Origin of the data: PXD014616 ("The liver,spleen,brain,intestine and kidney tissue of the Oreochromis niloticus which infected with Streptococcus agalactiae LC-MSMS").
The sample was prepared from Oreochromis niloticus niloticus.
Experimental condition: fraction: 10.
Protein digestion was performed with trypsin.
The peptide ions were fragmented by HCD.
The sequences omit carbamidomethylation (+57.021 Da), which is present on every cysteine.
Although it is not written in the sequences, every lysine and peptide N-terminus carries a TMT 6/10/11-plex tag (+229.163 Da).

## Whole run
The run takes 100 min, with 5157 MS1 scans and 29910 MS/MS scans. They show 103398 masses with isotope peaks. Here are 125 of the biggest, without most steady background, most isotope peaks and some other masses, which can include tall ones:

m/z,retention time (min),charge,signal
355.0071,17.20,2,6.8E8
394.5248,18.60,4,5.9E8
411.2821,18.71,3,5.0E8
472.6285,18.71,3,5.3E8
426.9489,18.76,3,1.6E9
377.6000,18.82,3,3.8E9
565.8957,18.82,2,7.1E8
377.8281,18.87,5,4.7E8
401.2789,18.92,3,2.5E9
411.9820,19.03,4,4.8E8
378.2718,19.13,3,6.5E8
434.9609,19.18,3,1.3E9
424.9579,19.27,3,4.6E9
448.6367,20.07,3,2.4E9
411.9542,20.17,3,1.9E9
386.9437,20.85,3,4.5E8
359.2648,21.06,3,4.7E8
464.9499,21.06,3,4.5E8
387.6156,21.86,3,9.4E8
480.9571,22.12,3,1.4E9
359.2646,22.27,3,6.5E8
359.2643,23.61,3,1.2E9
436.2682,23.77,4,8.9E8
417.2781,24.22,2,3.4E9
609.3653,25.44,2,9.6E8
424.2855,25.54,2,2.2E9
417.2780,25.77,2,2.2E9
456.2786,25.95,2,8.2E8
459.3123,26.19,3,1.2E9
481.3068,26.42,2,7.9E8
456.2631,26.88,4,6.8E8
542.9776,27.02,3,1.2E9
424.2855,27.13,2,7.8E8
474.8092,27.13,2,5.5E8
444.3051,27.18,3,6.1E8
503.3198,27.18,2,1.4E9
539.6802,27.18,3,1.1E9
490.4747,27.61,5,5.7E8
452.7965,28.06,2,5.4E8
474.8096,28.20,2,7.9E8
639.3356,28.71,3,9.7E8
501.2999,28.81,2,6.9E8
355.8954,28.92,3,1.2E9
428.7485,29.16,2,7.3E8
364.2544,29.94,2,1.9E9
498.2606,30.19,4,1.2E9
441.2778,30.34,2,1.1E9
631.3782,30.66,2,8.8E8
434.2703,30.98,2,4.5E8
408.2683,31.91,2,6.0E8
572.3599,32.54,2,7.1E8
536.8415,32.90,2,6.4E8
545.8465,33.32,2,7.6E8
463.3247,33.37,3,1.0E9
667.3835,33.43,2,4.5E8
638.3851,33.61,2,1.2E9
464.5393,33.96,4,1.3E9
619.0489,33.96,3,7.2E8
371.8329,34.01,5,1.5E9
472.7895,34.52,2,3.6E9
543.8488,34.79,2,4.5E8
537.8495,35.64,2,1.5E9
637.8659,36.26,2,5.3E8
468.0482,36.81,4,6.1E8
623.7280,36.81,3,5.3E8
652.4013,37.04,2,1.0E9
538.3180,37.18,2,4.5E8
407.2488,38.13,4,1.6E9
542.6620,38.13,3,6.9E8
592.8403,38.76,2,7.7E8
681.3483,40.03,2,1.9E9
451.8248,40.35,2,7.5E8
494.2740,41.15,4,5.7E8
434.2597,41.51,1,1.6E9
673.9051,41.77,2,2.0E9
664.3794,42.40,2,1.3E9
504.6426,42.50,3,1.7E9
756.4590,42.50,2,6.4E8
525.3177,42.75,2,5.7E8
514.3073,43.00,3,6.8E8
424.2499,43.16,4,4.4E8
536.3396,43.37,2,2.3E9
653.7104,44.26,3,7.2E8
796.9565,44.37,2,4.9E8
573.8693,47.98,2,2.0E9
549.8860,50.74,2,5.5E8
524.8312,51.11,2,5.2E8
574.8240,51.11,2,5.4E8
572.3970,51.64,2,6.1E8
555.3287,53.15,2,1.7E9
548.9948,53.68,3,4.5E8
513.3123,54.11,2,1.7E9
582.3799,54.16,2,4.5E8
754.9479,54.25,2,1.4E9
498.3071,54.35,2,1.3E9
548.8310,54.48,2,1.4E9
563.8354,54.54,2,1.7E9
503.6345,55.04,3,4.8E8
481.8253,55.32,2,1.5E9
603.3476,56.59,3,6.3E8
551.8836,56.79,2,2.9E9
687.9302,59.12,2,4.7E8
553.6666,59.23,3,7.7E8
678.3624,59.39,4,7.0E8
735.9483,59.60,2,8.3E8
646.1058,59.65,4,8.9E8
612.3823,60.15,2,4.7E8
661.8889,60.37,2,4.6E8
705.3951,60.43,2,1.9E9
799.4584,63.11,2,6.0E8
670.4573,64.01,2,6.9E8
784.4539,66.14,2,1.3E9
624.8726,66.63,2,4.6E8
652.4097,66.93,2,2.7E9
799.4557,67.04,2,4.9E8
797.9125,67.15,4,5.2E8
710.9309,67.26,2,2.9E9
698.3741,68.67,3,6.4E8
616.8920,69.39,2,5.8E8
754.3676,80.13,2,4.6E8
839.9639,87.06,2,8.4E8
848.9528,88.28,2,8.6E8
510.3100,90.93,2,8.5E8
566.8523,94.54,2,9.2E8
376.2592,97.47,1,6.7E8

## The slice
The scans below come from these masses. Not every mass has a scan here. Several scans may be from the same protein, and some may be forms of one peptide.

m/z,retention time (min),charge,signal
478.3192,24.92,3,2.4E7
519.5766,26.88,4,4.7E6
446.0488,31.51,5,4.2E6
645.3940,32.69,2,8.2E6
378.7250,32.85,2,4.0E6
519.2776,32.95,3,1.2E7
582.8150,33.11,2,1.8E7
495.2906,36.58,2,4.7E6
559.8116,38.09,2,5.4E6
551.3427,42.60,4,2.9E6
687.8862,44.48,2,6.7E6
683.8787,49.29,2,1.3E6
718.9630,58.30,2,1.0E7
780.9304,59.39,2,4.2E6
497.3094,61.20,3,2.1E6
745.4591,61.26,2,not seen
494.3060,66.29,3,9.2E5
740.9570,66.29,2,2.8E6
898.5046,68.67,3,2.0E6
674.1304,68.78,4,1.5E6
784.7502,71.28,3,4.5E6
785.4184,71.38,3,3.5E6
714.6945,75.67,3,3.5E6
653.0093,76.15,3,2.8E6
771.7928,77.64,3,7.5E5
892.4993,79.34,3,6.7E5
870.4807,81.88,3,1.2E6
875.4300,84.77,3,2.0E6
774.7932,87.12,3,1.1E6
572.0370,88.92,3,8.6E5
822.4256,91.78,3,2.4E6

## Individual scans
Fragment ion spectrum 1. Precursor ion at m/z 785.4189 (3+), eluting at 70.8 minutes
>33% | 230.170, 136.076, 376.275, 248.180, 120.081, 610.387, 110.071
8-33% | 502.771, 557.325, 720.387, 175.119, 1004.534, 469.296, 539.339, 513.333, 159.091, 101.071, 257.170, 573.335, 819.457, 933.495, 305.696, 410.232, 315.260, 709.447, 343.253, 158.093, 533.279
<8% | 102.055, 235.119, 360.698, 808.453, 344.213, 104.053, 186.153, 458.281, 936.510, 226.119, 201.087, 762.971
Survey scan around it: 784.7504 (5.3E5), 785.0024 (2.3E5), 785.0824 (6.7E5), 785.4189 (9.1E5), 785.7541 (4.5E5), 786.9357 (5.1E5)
ID: NVNYVNAYAEFVEPHK isolated at M+2 [99%]
Protein: thioredoxin-disulfide reductase (NADPH) (TXNRD3, A0A669D6R6)
Interpreted peaks: tag ion at 230.17 | immonium Y at 136.08 | y1 at 376.28 | immonium F at 120.08 | y3 at 610.39 | immonium H at 110.07 | b3 at 557.33 | b4 at 720.39 | b7 at 1004.53 | y2 at 513.33 | y2^2+ at 257.17 | b5 at 819.46 | b6 at 933.50 | y3^2+ at 305.70 | immonium E at 102.06 | internal-PH at 235.12 | b1 at 344.21 | internal-AE at 201.09

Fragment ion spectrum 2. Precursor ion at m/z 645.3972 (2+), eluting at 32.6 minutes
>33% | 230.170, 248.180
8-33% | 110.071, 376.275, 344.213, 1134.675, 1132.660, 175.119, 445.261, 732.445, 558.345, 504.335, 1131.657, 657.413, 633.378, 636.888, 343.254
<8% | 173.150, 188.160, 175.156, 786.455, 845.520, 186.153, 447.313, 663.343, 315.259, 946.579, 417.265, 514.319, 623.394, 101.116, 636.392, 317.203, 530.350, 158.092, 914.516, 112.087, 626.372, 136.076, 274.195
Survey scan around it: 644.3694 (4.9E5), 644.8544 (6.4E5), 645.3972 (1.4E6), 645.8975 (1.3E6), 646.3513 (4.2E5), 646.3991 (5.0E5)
ID: SGALVEQK [90%]
Protein: leucine--tRNA ligase (LARS2, I3JI90)
Interpreted peaks: tag ion at 230.17 | y1 at 376.28 | b3 at 445.26 | y4 at 732.45 | b4 at 558.35 | y2 at 504.34 | b5 at 657.41 | y3 at 633.38 | prec-NH3^2+ at 636.89 | b6 at 786.46 | a3 at 417.27 | prec-H2O^2+ at 636.39 | b1 at 317.20 | a4 at 530.35 | b7 at 914.52

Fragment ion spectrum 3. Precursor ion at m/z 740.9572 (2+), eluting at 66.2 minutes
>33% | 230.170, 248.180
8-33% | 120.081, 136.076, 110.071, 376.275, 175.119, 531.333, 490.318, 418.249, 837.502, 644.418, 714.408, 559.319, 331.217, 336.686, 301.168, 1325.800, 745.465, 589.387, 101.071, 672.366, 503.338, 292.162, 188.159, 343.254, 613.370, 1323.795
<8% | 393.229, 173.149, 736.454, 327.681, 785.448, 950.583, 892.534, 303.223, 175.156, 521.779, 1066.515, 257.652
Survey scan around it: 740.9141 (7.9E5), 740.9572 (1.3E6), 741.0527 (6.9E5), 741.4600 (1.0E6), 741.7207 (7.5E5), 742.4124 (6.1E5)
ID: TSLITFVNK [99%]
Protein: Parvin, beta (PARVB, I3JQB0)
Interpreted peaks: tag ion at 230.17 | immonium F at 120.08 | y1 at 376.28 | b3 at 531.33 | y2 at 490.32 | b2 at 418.25 | y5 at 837.50 | b4 at 644.42 | b1 at 331.22 | b5 at 745.47 | y3 at 589.39 | a3 at 503.34 | y4 at 736.45 | y6 at 950.58 | b6 at 892.53 | a1 at 303.22

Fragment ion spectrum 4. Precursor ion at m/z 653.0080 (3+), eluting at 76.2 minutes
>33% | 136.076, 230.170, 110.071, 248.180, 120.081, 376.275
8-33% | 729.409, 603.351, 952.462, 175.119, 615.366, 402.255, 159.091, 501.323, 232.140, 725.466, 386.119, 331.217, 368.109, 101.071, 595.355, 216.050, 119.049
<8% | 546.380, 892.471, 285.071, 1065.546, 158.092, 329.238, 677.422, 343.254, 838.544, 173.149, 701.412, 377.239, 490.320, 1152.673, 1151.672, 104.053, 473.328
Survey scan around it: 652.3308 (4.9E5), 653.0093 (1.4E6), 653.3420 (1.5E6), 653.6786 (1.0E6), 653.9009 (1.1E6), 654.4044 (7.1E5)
ID: TAVNNYIGSLNWGYR [99%]
Protein: thioredoxin-disulfide reductase (NADPH) (TXNRD3, A0A669D6R6)
Interpreted peaks: immonium Y at 136.08 | tag ion at 230.17 | b5 at 729.41 | y8 at 952.46 | y1 at 175.12 | b4 at 615.37 | b2 at 402.26 | immonium W at 159.09 | b3 at 501.32 | b1 at 331.22 | b6 at 892.47 | y9 at 1065.55 | y1-NH3 at 158.09 | a5 at 701.41 | a3 at 473.33

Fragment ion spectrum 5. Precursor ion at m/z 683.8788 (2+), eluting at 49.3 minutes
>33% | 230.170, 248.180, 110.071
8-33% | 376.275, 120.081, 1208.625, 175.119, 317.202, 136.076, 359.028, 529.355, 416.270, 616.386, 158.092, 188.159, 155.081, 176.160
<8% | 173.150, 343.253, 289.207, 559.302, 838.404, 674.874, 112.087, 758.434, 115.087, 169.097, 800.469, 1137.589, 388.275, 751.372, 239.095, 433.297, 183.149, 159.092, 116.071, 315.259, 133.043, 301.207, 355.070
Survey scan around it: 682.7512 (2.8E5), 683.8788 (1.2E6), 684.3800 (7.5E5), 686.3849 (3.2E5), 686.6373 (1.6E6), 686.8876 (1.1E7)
ID: SVLSPSFTSGR [99%]
Protein: a variant or close relative of Cytochrome P450 3A (LOC100700772, A0A669CSN5)
Interpreted peaks: tag ion at 230.17 | immonium F at 120.08 | y1 at 175.12 | b1 at 317.20 | b3 at 529.36 | b2 at 416.27 | b4 at 616.39 | y1-NH3 at 158.09 | a1 at 289.21 | y8 at 838.40 | prec-H2O^2+ at 674.87 | immonium R-NH3 at 112.09 | b6 at 800.47 | a2 at 388.28 | y7 at 751.37

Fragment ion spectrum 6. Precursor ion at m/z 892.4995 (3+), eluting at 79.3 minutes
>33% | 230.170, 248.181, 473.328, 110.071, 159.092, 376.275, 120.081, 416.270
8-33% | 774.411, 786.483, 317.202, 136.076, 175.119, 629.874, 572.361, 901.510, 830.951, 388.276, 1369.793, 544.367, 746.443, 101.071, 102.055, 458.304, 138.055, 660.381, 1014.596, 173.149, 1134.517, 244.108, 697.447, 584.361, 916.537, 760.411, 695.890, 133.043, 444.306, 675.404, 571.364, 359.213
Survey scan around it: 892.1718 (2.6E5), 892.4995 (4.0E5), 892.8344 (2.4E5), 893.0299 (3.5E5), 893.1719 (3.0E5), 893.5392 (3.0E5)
ID: KLGGTIDDCELIDGLVLTQR isolated at M+1 [90%]
Protein: T-complex protein 1 subunit delta (CCT4, I3ITU6)
Interpreted peaks: tag ion at 230.17 | b10^2+ at 774.41 | y7 at 786.48 | y1 at 175.12 | b8^2+ at 629.87 | b7^2+ at 572.36 | y8 at 901.51 | b11^2+ at 830.95 | immonium Q at 101.07 | immonium E at 102.06 | b5^2+ at 458.30 | y9 at 1014.60 | immonium C(cam) at 133.04

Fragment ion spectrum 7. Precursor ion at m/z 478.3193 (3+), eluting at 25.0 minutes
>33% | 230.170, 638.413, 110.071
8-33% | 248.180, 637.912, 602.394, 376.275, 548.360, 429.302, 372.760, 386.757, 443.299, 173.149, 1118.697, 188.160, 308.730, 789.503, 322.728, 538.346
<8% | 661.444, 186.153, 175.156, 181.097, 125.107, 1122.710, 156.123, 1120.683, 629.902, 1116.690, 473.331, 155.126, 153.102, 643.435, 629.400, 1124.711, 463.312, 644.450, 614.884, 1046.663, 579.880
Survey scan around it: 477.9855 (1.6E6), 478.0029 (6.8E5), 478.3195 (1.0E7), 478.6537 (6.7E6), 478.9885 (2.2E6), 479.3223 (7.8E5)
ID: GKQLTAK [60%]
Protein: F-box protein 21 (FBXO21, I3JWV8), if the peptide is right
Interpreted peaks: tag ion at 230.17 | y1 at 376.28 | y3 at 548.36 | y2-H2O at 429.30 | b3^2+ at 386.76 | b4^2+ at 443.30 | y5 at 789.50 | b2^2+ at 322.73 | y4 at 661.44 | y4-H2O at 643.44 | b2 at 644.45

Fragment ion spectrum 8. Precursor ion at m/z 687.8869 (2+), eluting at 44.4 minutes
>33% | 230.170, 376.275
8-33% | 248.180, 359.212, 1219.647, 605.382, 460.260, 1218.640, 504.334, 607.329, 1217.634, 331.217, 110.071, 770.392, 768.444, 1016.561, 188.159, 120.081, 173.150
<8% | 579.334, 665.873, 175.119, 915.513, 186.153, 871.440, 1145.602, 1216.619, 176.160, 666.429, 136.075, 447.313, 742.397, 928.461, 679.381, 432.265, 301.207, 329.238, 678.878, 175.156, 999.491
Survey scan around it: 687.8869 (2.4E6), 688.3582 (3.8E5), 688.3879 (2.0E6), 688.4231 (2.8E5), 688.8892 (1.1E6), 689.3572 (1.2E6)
ID: ETFYTGAK [99%]
Protein: thioredoxin-disulfide reductase (NADPH) (TXNRD3, A0A669D6R6)
Interpreted peaks: tag ion at 230.17 | y1 at 376.28 | b1 at 359.21 | y4 at 605.38 | b2 at 460.26 | y3 at 504.33 | b3 at 607.33 | a1 at 331.22 | b4 at 770.39 | y5 at 768.44 | y7 at 1016.56 | immonium F at 120.08 | a3 at 579.33 | y6 at 915.51 | b5 at 871.44 | immonium Y at 136.08 | y2 at 447.31 | a4 at 742.40 | b6 at 928.46 | prec-H2O^2+ 13C at 679.38 | a2 at 432.27 | prec-H2O^2+ at 678.88 | b7 at 999.49

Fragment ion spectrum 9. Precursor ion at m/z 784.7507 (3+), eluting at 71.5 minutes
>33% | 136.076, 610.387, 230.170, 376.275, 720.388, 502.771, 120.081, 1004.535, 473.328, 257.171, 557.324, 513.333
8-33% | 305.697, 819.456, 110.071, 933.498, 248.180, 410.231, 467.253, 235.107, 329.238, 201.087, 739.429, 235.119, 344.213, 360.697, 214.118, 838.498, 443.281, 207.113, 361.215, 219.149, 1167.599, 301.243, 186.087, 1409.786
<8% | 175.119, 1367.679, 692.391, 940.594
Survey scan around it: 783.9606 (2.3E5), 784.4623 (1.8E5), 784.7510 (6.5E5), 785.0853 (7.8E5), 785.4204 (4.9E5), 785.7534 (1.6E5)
ID: NVNYVNAYAEFVEPHK [99%]
Protein: thioredoxin-disulfide reductase (NADPH) (TXNRD3, A0A669D6R6)
Interpreted peaks: immonium Y at 136.08 | y3 at 610.39 | tag ion at 230.17 | y1 at 376.28 | b4 at 720.39 | immonium F at 120.08 | b7 at 1004.54 | y2^2+ at 257.17 | b3 at 557.32 | y2 at 513.33 | y3^2+ at 305.70 | b5 at 819.46 | immonium H at 110.07 | b6 at 933.50 | internal-AY at 235.11 | internal-AE at 201.09 | y4 at 739.43 | internal-PH at 235.12 | b1 at 344.21 | internal-VN at 214.12 | y5 at 838.50 | b2 at 443.28 | internal-AY-CO at 207.11 | y4-H2O^2+ at 361.22 | b8 at 1167.60 | internal-NA at 186.09 | b10 at 1367.68 | a4 at 692.39

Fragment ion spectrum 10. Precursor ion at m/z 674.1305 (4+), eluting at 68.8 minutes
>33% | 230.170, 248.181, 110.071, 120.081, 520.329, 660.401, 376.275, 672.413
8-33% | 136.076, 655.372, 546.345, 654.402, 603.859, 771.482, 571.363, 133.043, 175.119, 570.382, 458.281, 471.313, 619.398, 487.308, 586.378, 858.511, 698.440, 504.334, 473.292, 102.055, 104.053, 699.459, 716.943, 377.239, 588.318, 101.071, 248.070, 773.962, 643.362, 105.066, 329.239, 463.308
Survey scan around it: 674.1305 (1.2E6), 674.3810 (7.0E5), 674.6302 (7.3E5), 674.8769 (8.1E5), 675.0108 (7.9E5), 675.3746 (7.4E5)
ID: VELTVSCENLLDKDVGSK [99%]
Protein: Copine-3 (CPNE3, I3J6R3)
Interpreted peaks: tag ion at 230.17 | y3 at 520.33 | y8^2+ at 660.40 | y1 at 376.28 | b4 at 672.41 | y6^2+ at 546.35 | b4-H2O at 654.40 | y7^2+ at 603.86 | b5 at 771.48 | b3 at 571.36 | immonium C(cam) at 133.04 | b2 at 458.28 | y4 at 619.40 | internal-LDK at 586.38 | b6 at 858.51 | immonium E at 102.06 | internal-LLDK at 699.46 | y9^2+ at 716.94 | internal-DKD at 588.32 | y10^2+ at 773.96 | b1 at 329.24 | y2 at 463.31

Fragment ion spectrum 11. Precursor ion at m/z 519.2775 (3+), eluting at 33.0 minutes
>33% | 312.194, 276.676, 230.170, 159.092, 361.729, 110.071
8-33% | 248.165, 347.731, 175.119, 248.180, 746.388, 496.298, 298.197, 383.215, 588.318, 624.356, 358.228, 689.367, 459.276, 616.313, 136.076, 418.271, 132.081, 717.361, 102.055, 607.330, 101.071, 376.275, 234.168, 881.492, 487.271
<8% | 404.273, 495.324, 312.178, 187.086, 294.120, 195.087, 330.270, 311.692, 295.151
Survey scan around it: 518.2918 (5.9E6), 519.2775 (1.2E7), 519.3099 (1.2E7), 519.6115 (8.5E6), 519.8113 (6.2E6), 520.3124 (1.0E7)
ID: QTETGWQLAHR [99%]
Protein: Copine-3 (CPNE3, I3J6R3)
Interpreted peaks: tag ion at 230.17 | immonium W at 159.09 | immonium H at 110.07 | y1 at 175.12 | b5 at 746.39 | y4 at 496.30 | y3 at 383.22 | b3 at 588.32 | y5 at 624.36 | b1 at 358.23 | b4 at 689.37 | b2 at 459.28 | immonium E at 102.06 | y5-NH3 at 607.33 | immonium Q at 101.07 | y2 at 312.18 | y2-NH3 at 295.15

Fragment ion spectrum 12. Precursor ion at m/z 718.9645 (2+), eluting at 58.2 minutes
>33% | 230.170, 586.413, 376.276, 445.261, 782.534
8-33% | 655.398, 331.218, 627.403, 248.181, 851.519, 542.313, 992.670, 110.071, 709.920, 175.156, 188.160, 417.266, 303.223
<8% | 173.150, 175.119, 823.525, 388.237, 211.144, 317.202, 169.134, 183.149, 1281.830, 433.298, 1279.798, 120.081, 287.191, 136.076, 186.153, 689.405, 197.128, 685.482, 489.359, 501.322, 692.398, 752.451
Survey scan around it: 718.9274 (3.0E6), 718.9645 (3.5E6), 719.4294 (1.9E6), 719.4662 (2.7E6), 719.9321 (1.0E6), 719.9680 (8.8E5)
ID: unknown

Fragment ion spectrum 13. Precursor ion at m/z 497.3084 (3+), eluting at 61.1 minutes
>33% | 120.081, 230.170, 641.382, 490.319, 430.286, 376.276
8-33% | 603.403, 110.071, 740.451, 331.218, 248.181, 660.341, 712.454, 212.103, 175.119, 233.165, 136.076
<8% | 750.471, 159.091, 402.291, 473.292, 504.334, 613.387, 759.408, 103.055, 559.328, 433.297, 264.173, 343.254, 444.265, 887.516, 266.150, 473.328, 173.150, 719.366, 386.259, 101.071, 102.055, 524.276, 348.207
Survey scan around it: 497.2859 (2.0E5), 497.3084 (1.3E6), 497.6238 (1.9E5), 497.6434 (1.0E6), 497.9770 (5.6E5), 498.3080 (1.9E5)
ID: TVPNVFINK [99%]
Protein: thioredoxin-disulfide reductase (NADPH) (TXNRD3, A0A669D6R6)
Interpreted peaks: immonium F at 120.08 | tag ion at 230.17 | b4 at 641.38 | y2 at 490.32 | b2 at 430.29 | y1 at 376.28 | y3 at 603.40 | b5 at 740.45 | b1 at 331.22 | a5 at 712.45 | internal-PN at 212.10 | y4 at 750.47 | a2 at 402.29 | y2-NH3 at 473.29 | a4 at 613.39 | b6 at 887.52

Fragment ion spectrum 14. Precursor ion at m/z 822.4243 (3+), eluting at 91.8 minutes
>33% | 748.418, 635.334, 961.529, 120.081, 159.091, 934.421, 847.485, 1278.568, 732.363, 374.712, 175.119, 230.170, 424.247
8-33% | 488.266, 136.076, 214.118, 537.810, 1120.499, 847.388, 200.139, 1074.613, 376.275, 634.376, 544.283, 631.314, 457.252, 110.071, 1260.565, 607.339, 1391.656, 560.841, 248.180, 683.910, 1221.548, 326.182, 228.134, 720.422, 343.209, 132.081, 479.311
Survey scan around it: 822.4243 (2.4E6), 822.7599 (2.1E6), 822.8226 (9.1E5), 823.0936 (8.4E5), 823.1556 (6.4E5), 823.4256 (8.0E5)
ID: SGNFLVNLLGTWSDTSSGGPAR [99%]
Protein: Protein transport protein SEC61 subunit alpha (SEC61A1, I3KS60)
Interpreted peaks: b5 at 748.42 | b4 at 635.33 | b7 at 961.53 | immonium F at 120.08 | immonium W at 159.09 | y10 at 934.42 | b6 at 847.49 | y13 at 1278.57 | y8 at 732.36 | y1 at 175.12 | tag ion at 230.17 | b3 at 488.27 | internal-VN at 214.12 | y11 at 1120.50 | y9 at 847.39 | internal-NL-CO at 200.14 | b8 at 1074.61 | y6 at 544.28 | y7 at 631.31 | y5 at 457.25 | y13-H2O at 1260.57 | a4 at 607.34 | y14 at 1391.66 | y12 at 1221.55 | y3-NH3 at 326.18 | internal-NL at 228.13 | a5 at 720.42 | y3 at 343.21

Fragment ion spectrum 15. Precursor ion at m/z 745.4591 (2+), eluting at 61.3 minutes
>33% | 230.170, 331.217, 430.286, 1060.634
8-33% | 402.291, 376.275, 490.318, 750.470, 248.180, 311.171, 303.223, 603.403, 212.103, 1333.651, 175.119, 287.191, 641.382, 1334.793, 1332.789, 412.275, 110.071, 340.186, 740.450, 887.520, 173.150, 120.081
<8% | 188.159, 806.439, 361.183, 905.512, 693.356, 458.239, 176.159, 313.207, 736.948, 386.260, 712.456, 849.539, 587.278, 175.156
The same neutral mass as scan 13, at another charge and at about the same time. Shared peaks include scan 13's b2, b4, b5, b6, y1, y2, y3 and y4.
ID: TVPNVFINK [99%]
Protein: thioredoxin-disulfide reductase (NADPH) (TXNRD3, A0A669D6R6)
Interpreted peaks: tag ion at 230.17 | b1 at 331.22 | b2 at 430.29 | y7 at 1060.63 | a2 at 402.29 | y1 at 376.28 | y2 at 490.32 | y4 at 750.47 | internal-VPN at 311.17 | a1 at 303.22 | y3 at 603.40 | internal-PN at 212.10 | b4 at 641.38 | b2-H2O at 412.28 | b5 at 740.45 | b6 at 887.52 | immonium F at 120.08 | internal-PNVF at 458.24 | prec-NH3^2+ at 736.95 | a5 at 712.46 | y5 at 849.54

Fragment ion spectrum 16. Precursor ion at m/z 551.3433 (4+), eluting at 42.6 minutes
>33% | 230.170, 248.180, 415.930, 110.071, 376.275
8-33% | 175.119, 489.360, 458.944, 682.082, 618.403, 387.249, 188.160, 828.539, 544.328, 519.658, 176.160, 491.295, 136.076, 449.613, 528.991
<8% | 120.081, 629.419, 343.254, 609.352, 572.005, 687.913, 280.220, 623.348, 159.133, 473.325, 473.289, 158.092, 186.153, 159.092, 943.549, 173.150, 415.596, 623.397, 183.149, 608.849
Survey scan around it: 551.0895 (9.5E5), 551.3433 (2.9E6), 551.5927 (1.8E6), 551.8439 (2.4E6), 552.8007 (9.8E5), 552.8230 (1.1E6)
ID: KADKDEPLELK [99%]
Protein: Cytochrome P450 3A (LOC100700772, A0A669CSN5)
Interpreted peaks: tag ion at 230.17 | b5^3+ at 415.93 | y1 at 376.28 | y2 at 489.36 | b6^3+ at 458.94 | y3 at 618.40 | b3^2+ at 387.25 | y5 at 828.54 | internal-ADK at 544.33 | b7^3+ at 491.30 | b8^3+ at 528.99 | b9^3+ at 572.01 | b6^2+ at 687.91 | b5^2+ at 623.40

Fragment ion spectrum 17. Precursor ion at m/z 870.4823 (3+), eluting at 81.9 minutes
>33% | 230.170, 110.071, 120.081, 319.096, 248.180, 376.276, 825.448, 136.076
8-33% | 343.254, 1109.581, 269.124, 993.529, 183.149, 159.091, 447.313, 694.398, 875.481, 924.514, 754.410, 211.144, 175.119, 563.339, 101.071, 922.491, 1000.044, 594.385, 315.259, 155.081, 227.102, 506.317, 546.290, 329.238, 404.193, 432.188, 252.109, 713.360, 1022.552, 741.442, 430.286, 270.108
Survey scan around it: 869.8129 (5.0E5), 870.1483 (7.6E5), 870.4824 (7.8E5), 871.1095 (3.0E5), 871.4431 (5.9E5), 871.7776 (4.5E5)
ID: LYGPTNFSPIINHVACFAK isolated at M+2 [95%]
Protein: Copine-3 (CPNE3, I3J6R3)
Interpreted peaks: tag ion at 230.17 | immonium H at 110.07 | immonium F at 120.08 | y1 at 376.28 | y5 at 825.45 | immonium Y at 136.08 | b1 at 343.25 | b8 at 1109.58 | internal-PI-CO at 183.15 | y2 at 447.31 | b6 at 875.48 | y6 at 924.51 | y4 at 754.41 | internal-PI at 211.14 | b3 at 563.34 | y3 at 594.39 | a1 at 315.26 | internal-GP at 155.08 | b2 at 506.32 | internal-NH at 252.11 | b7 at 1022.55 | y2-NH3 at 430.29

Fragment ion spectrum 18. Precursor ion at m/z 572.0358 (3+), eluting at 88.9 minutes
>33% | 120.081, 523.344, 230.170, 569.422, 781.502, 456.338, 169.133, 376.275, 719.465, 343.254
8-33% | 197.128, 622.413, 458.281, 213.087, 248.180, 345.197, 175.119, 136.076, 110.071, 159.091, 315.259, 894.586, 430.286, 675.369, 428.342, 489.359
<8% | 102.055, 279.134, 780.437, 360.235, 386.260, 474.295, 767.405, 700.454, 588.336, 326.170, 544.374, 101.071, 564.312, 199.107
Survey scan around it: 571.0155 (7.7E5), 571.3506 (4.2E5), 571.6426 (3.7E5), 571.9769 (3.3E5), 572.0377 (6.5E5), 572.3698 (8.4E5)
ID: LILPDLTPVFK [99%]
Protein: SCY1 like pseudokinase 2 (SCYL2, I3JZV3)
Interpreted peaks: immonium F at 120.08 | y2 at 523.34 | tag ion at 230.17 | b3 at 569.42 | b5 at 781.50 | b2 at 456.34 | internal-PV-CO at 169.13 | y1 at 376.28 | y4 at 719.47 | b1 at 343.25 | internal-PV at 197.13 | y3 at 622.41 | internal-PD at 213.09 | a1 at 315.26 | b6 at 894.59 | a2 at 428.34 | y4^2+ at 360.24 | internal-LPD at 326.17 | internal-TP at 199.11

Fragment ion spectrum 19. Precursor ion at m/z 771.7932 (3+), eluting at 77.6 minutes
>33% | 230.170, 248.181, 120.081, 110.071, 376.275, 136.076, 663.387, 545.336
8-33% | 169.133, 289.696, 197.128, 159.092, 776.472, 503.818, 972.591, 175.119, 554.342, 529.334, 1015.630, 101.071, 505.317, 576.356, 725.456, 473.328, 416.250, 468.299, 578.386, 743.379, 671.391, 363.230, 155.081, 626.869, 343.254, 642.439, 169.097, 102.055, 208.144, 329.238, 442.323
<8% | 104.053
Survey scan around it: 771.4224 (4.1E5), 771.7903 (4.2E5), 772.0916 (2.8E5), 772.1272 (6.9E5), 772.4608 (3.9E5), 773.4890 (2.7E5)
ID: none found

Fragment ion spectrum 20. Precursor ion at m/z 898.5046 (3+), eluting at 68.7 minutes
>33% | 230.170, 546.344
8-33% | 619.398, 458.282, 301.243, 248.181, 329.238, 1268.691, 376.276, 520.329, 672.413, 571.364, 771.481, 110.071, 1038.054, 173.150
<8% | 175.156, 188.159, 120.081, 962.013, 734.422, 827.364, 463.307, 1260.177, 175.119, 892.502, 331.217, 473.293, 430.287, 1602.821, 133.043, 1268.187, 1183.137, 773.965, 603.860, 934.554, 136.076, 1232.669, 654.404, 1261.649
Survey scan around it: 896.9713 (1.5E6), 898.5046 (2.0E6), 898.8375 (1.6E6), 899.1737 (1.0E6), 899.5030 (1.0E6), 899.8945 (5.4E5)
Same neutral mass as scan 10, in a different charge state and at about the same time. Recurring here: scan 10's b5, y1, y2, y3, y4, y6^2+, y7^2+ and y10^2+.
ID: VELTVSCENLLDKDVGSK [99%]
Protein: Copine-3 (CPNE3, I3J6R3)
Interpreted peaks: tag ion at 230.17 | y6^2+ at 546.34 | y4 at 619.40 | b2 at 458.28 | a1 at 301.24 | b1 at 329.24 | y1 at 376.28 | y3 at 520.33 | b4 at 672.41 | b3 at 571.36 | b5 at 771.48 | b14^2+ at 1038.05 | y13^2+ at 962.01 | y5 at 734.42 | y2 at 463.31 | prec-H2O^3+ at 892.50 | internal-DK at 473.29 | a2 at 430.29 | b12 at 1602.82 | immonium C(cam) at 133.04 | y17^2+ at 1183.14 | y10^2+ at 773.97 | y7^2+ at 603.86 | b4-H2O at 654.40

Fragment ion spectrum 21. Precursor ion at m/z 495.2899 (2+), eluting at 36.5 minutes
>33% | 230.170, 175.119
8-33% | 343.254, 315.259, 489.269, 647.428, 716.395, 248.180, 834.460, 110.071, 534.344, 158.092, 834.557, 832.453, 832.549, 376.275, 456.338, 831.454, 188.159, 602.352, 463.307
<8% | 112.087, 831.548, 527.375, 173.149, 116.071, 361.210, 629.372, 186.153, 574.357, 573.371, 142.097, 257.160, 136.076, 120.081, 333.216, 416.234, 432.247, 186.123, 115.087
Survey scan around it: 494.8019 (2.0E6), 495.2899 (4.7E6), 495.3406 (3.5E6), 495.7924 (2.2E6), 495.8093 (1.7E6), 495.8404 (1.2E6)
ID: MAGINVR [99%]
Protein: T-complex protein 1 subunit delta (CCT4, I3ITU6)
Interpreted peaks: tag ion at 230.17 | y1 at 175.12 | b3 at 489.27 | b5 at 716.40 | y1-NH3 at 158.09 | b4 at 602.35 | immonium R-NH3 at 112.09 | b1 at 361.21 | y6 at 629.37 | a4 at 574.36 | y2-NH3 at 257.16 | a1 at 333.22 | b2 at 432.25

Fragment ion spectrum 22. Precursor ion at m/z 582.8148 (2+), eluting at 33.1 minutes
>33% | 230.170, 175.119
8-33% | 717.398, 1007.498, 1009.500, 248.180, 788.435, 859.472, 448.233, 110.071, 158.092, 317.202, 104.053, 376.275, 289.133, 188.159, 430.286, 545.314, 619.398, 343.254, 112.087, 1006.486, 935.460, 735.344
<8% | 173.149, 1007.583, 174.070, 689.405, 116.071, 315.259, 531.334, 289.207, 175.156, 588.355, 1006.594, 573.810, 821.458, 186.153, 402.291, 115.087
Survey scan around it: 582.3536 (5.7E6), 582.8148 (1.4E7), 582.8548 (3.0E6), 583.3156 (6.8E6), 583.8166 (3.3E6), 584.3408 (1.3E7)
ID: SLTGEAAMR [99%]
Protein: Copine-3 (CPNE3, I3J6R3)
Interpreted peaks: tag ion at 230.17 | y1 at 175.12 | b5 at 717.40 | b6 at 788.44 | b7 at 859.47 | y4 at 448.23 | y1-NH3 at 158.09 | b1 at 317.20 | immonium M at 104.05 | y2-NH3 at 289.13 | b2 at 430.29 | immonium R-NH3 at 112.09 | y7 at 735.34 | a5 at 689.41 | b3 at 531.33 | a1 at 289.21 | b4 at 588.36 | prec-H2O^2+ at 573.81 | a2 at 402.29

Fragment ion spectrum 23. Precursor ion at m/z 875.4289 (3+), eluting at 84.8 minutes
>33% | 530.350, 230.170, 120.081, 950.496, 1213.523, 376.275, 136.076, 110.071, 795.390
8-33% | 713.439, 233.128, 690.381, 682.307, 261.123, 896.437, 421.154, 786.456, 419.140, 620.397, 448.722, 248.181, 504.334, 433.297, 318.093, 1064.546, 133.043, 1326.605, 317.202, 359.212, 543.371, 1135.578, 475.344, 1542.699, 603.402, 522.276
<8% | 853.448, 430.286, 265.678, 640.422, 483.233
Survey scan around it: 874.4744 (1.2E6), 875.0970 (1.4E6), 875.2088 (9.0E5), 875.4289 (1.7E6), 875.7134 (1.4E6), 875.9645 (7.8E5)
ID: EYCITSDDLFSLPYCPGK isolated at M+1 [99%]
Protein: thioredoxin-disulfide reductase (NADPH) (TXNRD3, A0A669D6R6)
Interpreted peaks: y3 at 530.35 | tag ion at 230.17 | immonium F at 120.08 | y6 at 950.50 | b8 at 1213.52 | y1 at 376.28 | immonium Y at 136.08 | b4 at 795.39 | internal-PY-CO at 233.13 | y4 at 690.38 | b3 at 682.31 | internal-PY at 261.12 | b5 at 896.44 | internal-PYC at 421.15 | internal-TSDD at 419.14 | y2 at 433.30 | internal-SDD at 318.09 | immonium C(cam) at 133.04 | b9 at 1326.61 | b1 at 359.21 | b11-H2O at 1542.70 | b2 at 522.28 | y5 at 853.45 | y3^2+ at 265.68

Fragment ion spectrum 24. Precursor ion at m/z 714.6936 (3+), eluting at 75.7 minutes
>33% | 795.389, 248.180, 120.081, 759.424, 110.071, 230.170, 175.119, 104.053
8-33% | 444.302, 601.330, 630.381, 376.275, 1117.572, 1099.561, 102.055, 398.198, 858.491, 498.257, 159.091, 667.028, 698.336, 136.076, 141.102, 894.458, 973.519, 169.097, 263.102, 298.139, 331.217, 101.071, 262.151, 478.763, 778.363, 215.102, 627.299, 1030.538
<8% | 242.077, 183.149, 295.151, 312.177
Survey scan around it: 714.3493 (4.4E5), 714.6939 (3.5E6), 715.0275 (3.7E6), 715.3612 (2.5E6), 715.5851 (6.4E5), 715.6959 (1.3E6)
ID: TLWEVDGSMVPAEWHR [99%]
Protein: NADH dehydrogenase [ubiquinone] 1 alpha subcomplex subunit 12 (NDUFA12, I3KN05)
Interpreted peaks: y6 at 795.39 | b4 at 759.42 | immonium H at 110.07 | tag ion at 230.17 | y1 at 175.12 | immonium M at 104.05 | b2 at 444.30 | b3 at 630.38 | b8 at 1117.57 | b8-H2O at 1099.56 | immonium E at 102.06 | y6^2+ at 398.20 | b5 at 858.49 | y3 at 498.26 | immonium W at 159.09 | y5 at 698.34 | internal-PA-CO at 141.10 | y7 at 894.46 | b6 at 973.52 | internal-PA at 169.10 | internal-PAE at 298.14 | b1 at 331.22 | y6-NH3 at 778.36 | internal-VD at 215.10 | y4 at 627.30 | b7 at 1030.54 | y2-NH3 at 295.15 | y2 at 312.18

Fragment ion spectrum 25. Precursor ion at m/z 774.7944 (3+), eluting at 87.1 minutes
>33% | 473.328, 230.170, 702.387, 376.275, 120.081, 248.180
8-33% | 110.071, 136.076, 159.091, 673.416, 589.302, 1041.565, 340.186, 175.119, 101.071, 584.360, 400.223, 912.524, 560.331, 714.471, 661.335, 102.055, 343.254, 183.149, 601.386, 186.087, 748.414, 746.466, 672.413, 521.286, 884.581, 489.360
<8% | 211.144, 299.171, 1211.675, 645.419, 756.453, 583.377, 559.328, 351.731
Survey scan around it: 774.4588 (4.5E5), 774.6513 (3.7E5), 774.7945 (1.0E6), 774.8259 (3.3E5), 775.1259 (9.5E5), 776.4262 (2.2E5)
ID: ETEIPIELGVQGLLQPK [99%]
Protein: Cytochrome P450 3A (LOC100700772, A0A669CSN5)
Interpreted peaks: y2 at 473.33 | tag ion at 230.17 | b4 at 702.39 | y1 at 376.28 | b3 at 589.30 | b7 at 1041.57 | internal-EIP at 340.19 | immonium Q at 101.07 | y3-NH3 at 584.36 | b6 at 912.52 | y4 at 714.47 | immonium E at 102.06 | y3 at 601.39 | y6 at 884.58 | internal-QGL at 299.17 | b9 at 1211.68 | y3-H2O at 583.38

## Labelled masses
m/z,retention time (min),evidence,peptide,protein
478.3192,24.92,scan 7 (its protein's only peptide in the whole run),GKQLTAK (uncertain),"FBXO21, if the peptide is right (rests on one peptide)"
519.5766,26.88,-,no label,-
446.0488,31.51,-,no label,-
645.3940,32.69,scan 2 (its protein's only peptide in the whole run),SGALVEQK,LARS2 (rests on one peptide)
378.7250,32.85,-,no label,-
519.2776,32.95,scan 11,QTETGWQLAHR,CPNE3
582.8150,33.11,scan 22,SLTGEAAMR,CPNE3
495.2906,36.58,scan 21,MAGINVR,CCT4
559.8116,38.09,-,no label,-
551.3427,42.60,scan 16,KADKDEPLELK,Cytochrome P450 3A (A0A669CSN5)
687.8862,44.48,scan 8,ETFYTGAK,TXNRD3
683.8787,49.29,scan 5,SVLSPSFTSGR,a variant or close relative of Cytochrome P450 3A (A0A669CSN5)
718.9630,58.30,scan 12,no label,-
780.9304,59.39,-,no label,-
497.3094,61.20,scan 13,TVPNVFINK,TXNRD3
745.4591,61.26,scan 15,TVPNVFINK,TXNRD3
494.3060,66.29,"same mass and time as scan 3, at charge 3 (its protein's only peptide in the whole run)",TSLITFVNK,PARVB (rests on one peptide)
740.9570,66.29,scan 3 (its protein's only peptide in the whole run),TSLITFVNK,PARVB (rests on one peptide)
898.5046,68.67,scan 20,VELTVSCENLLDKDVGSK,CPNE3
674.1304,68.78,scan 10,VELTVSCENLLDKDVGSK,CPNE3
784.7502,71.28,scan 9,NVNYVNAYAEFVEPHK,TXNRD3
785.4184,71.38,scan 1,NVNYVNAYAEFVEPHK isolated at M+2,TXNRD3
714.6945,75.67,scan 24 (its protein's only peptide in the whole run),TLWEVDGSMVPAEWHR,NDUFA12 (rests on one peptide)
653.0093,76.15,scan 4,TAVNNYIGSLNWGYR,TXNRD3
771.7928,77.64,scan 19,no label,-
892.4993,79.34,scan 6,KLGGTIDDCELIDGLVLTQR isolated at M+1,CCT4
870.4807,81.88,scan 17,LYGPTNFSPIINHVACFAK isolated at M+2,CPNE3
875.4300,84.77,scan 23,EYCITSDDLFSLPYCPGK isolated at M+1,TXNRD3
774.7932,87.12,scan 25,ETEIPIELGVQGLLQPK,Cytochrome P450 3A (A0A669CSN5)
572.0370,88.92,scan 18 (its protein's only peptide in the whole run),LILPDLTPVFK,SCYL2 (rests on one peptide)
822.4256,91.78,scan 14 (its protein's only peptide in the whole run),SGNFLVNLLGTWSDTSSGGPAR,SEC61A1 (rests on one peptide)

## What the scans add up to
- Scans 1, 4, 8, 9, 13, 15 and 23: 5 peptides of thioredoxin-disulfide reductase (NADPH) (TXNRD3, A0A669D6R6). These scans cover residues 77-85, 206-220, 227-242, 252-259 and 278-295 of its 602 residues.
- Scans 5, 16 and 25: 3 peptides of Cytochrome P450 3A (LOC100700772, A0A669CSN5) or of its close relatives.
- Scans 6 and 21: 2 peptides of T-complex protein 1 subunit delta (CCT4, I3ITU6). These scans cover residues 210-229 and 487-493 of its 536 residues.
- Scans 10, 11, 17, 20 and 22: 4 peptides of Copine-3 (CPNE3, I3J6R3). These scans cover residues 9-26, 168-178, 390-408 and 475-483 of its 538 residues.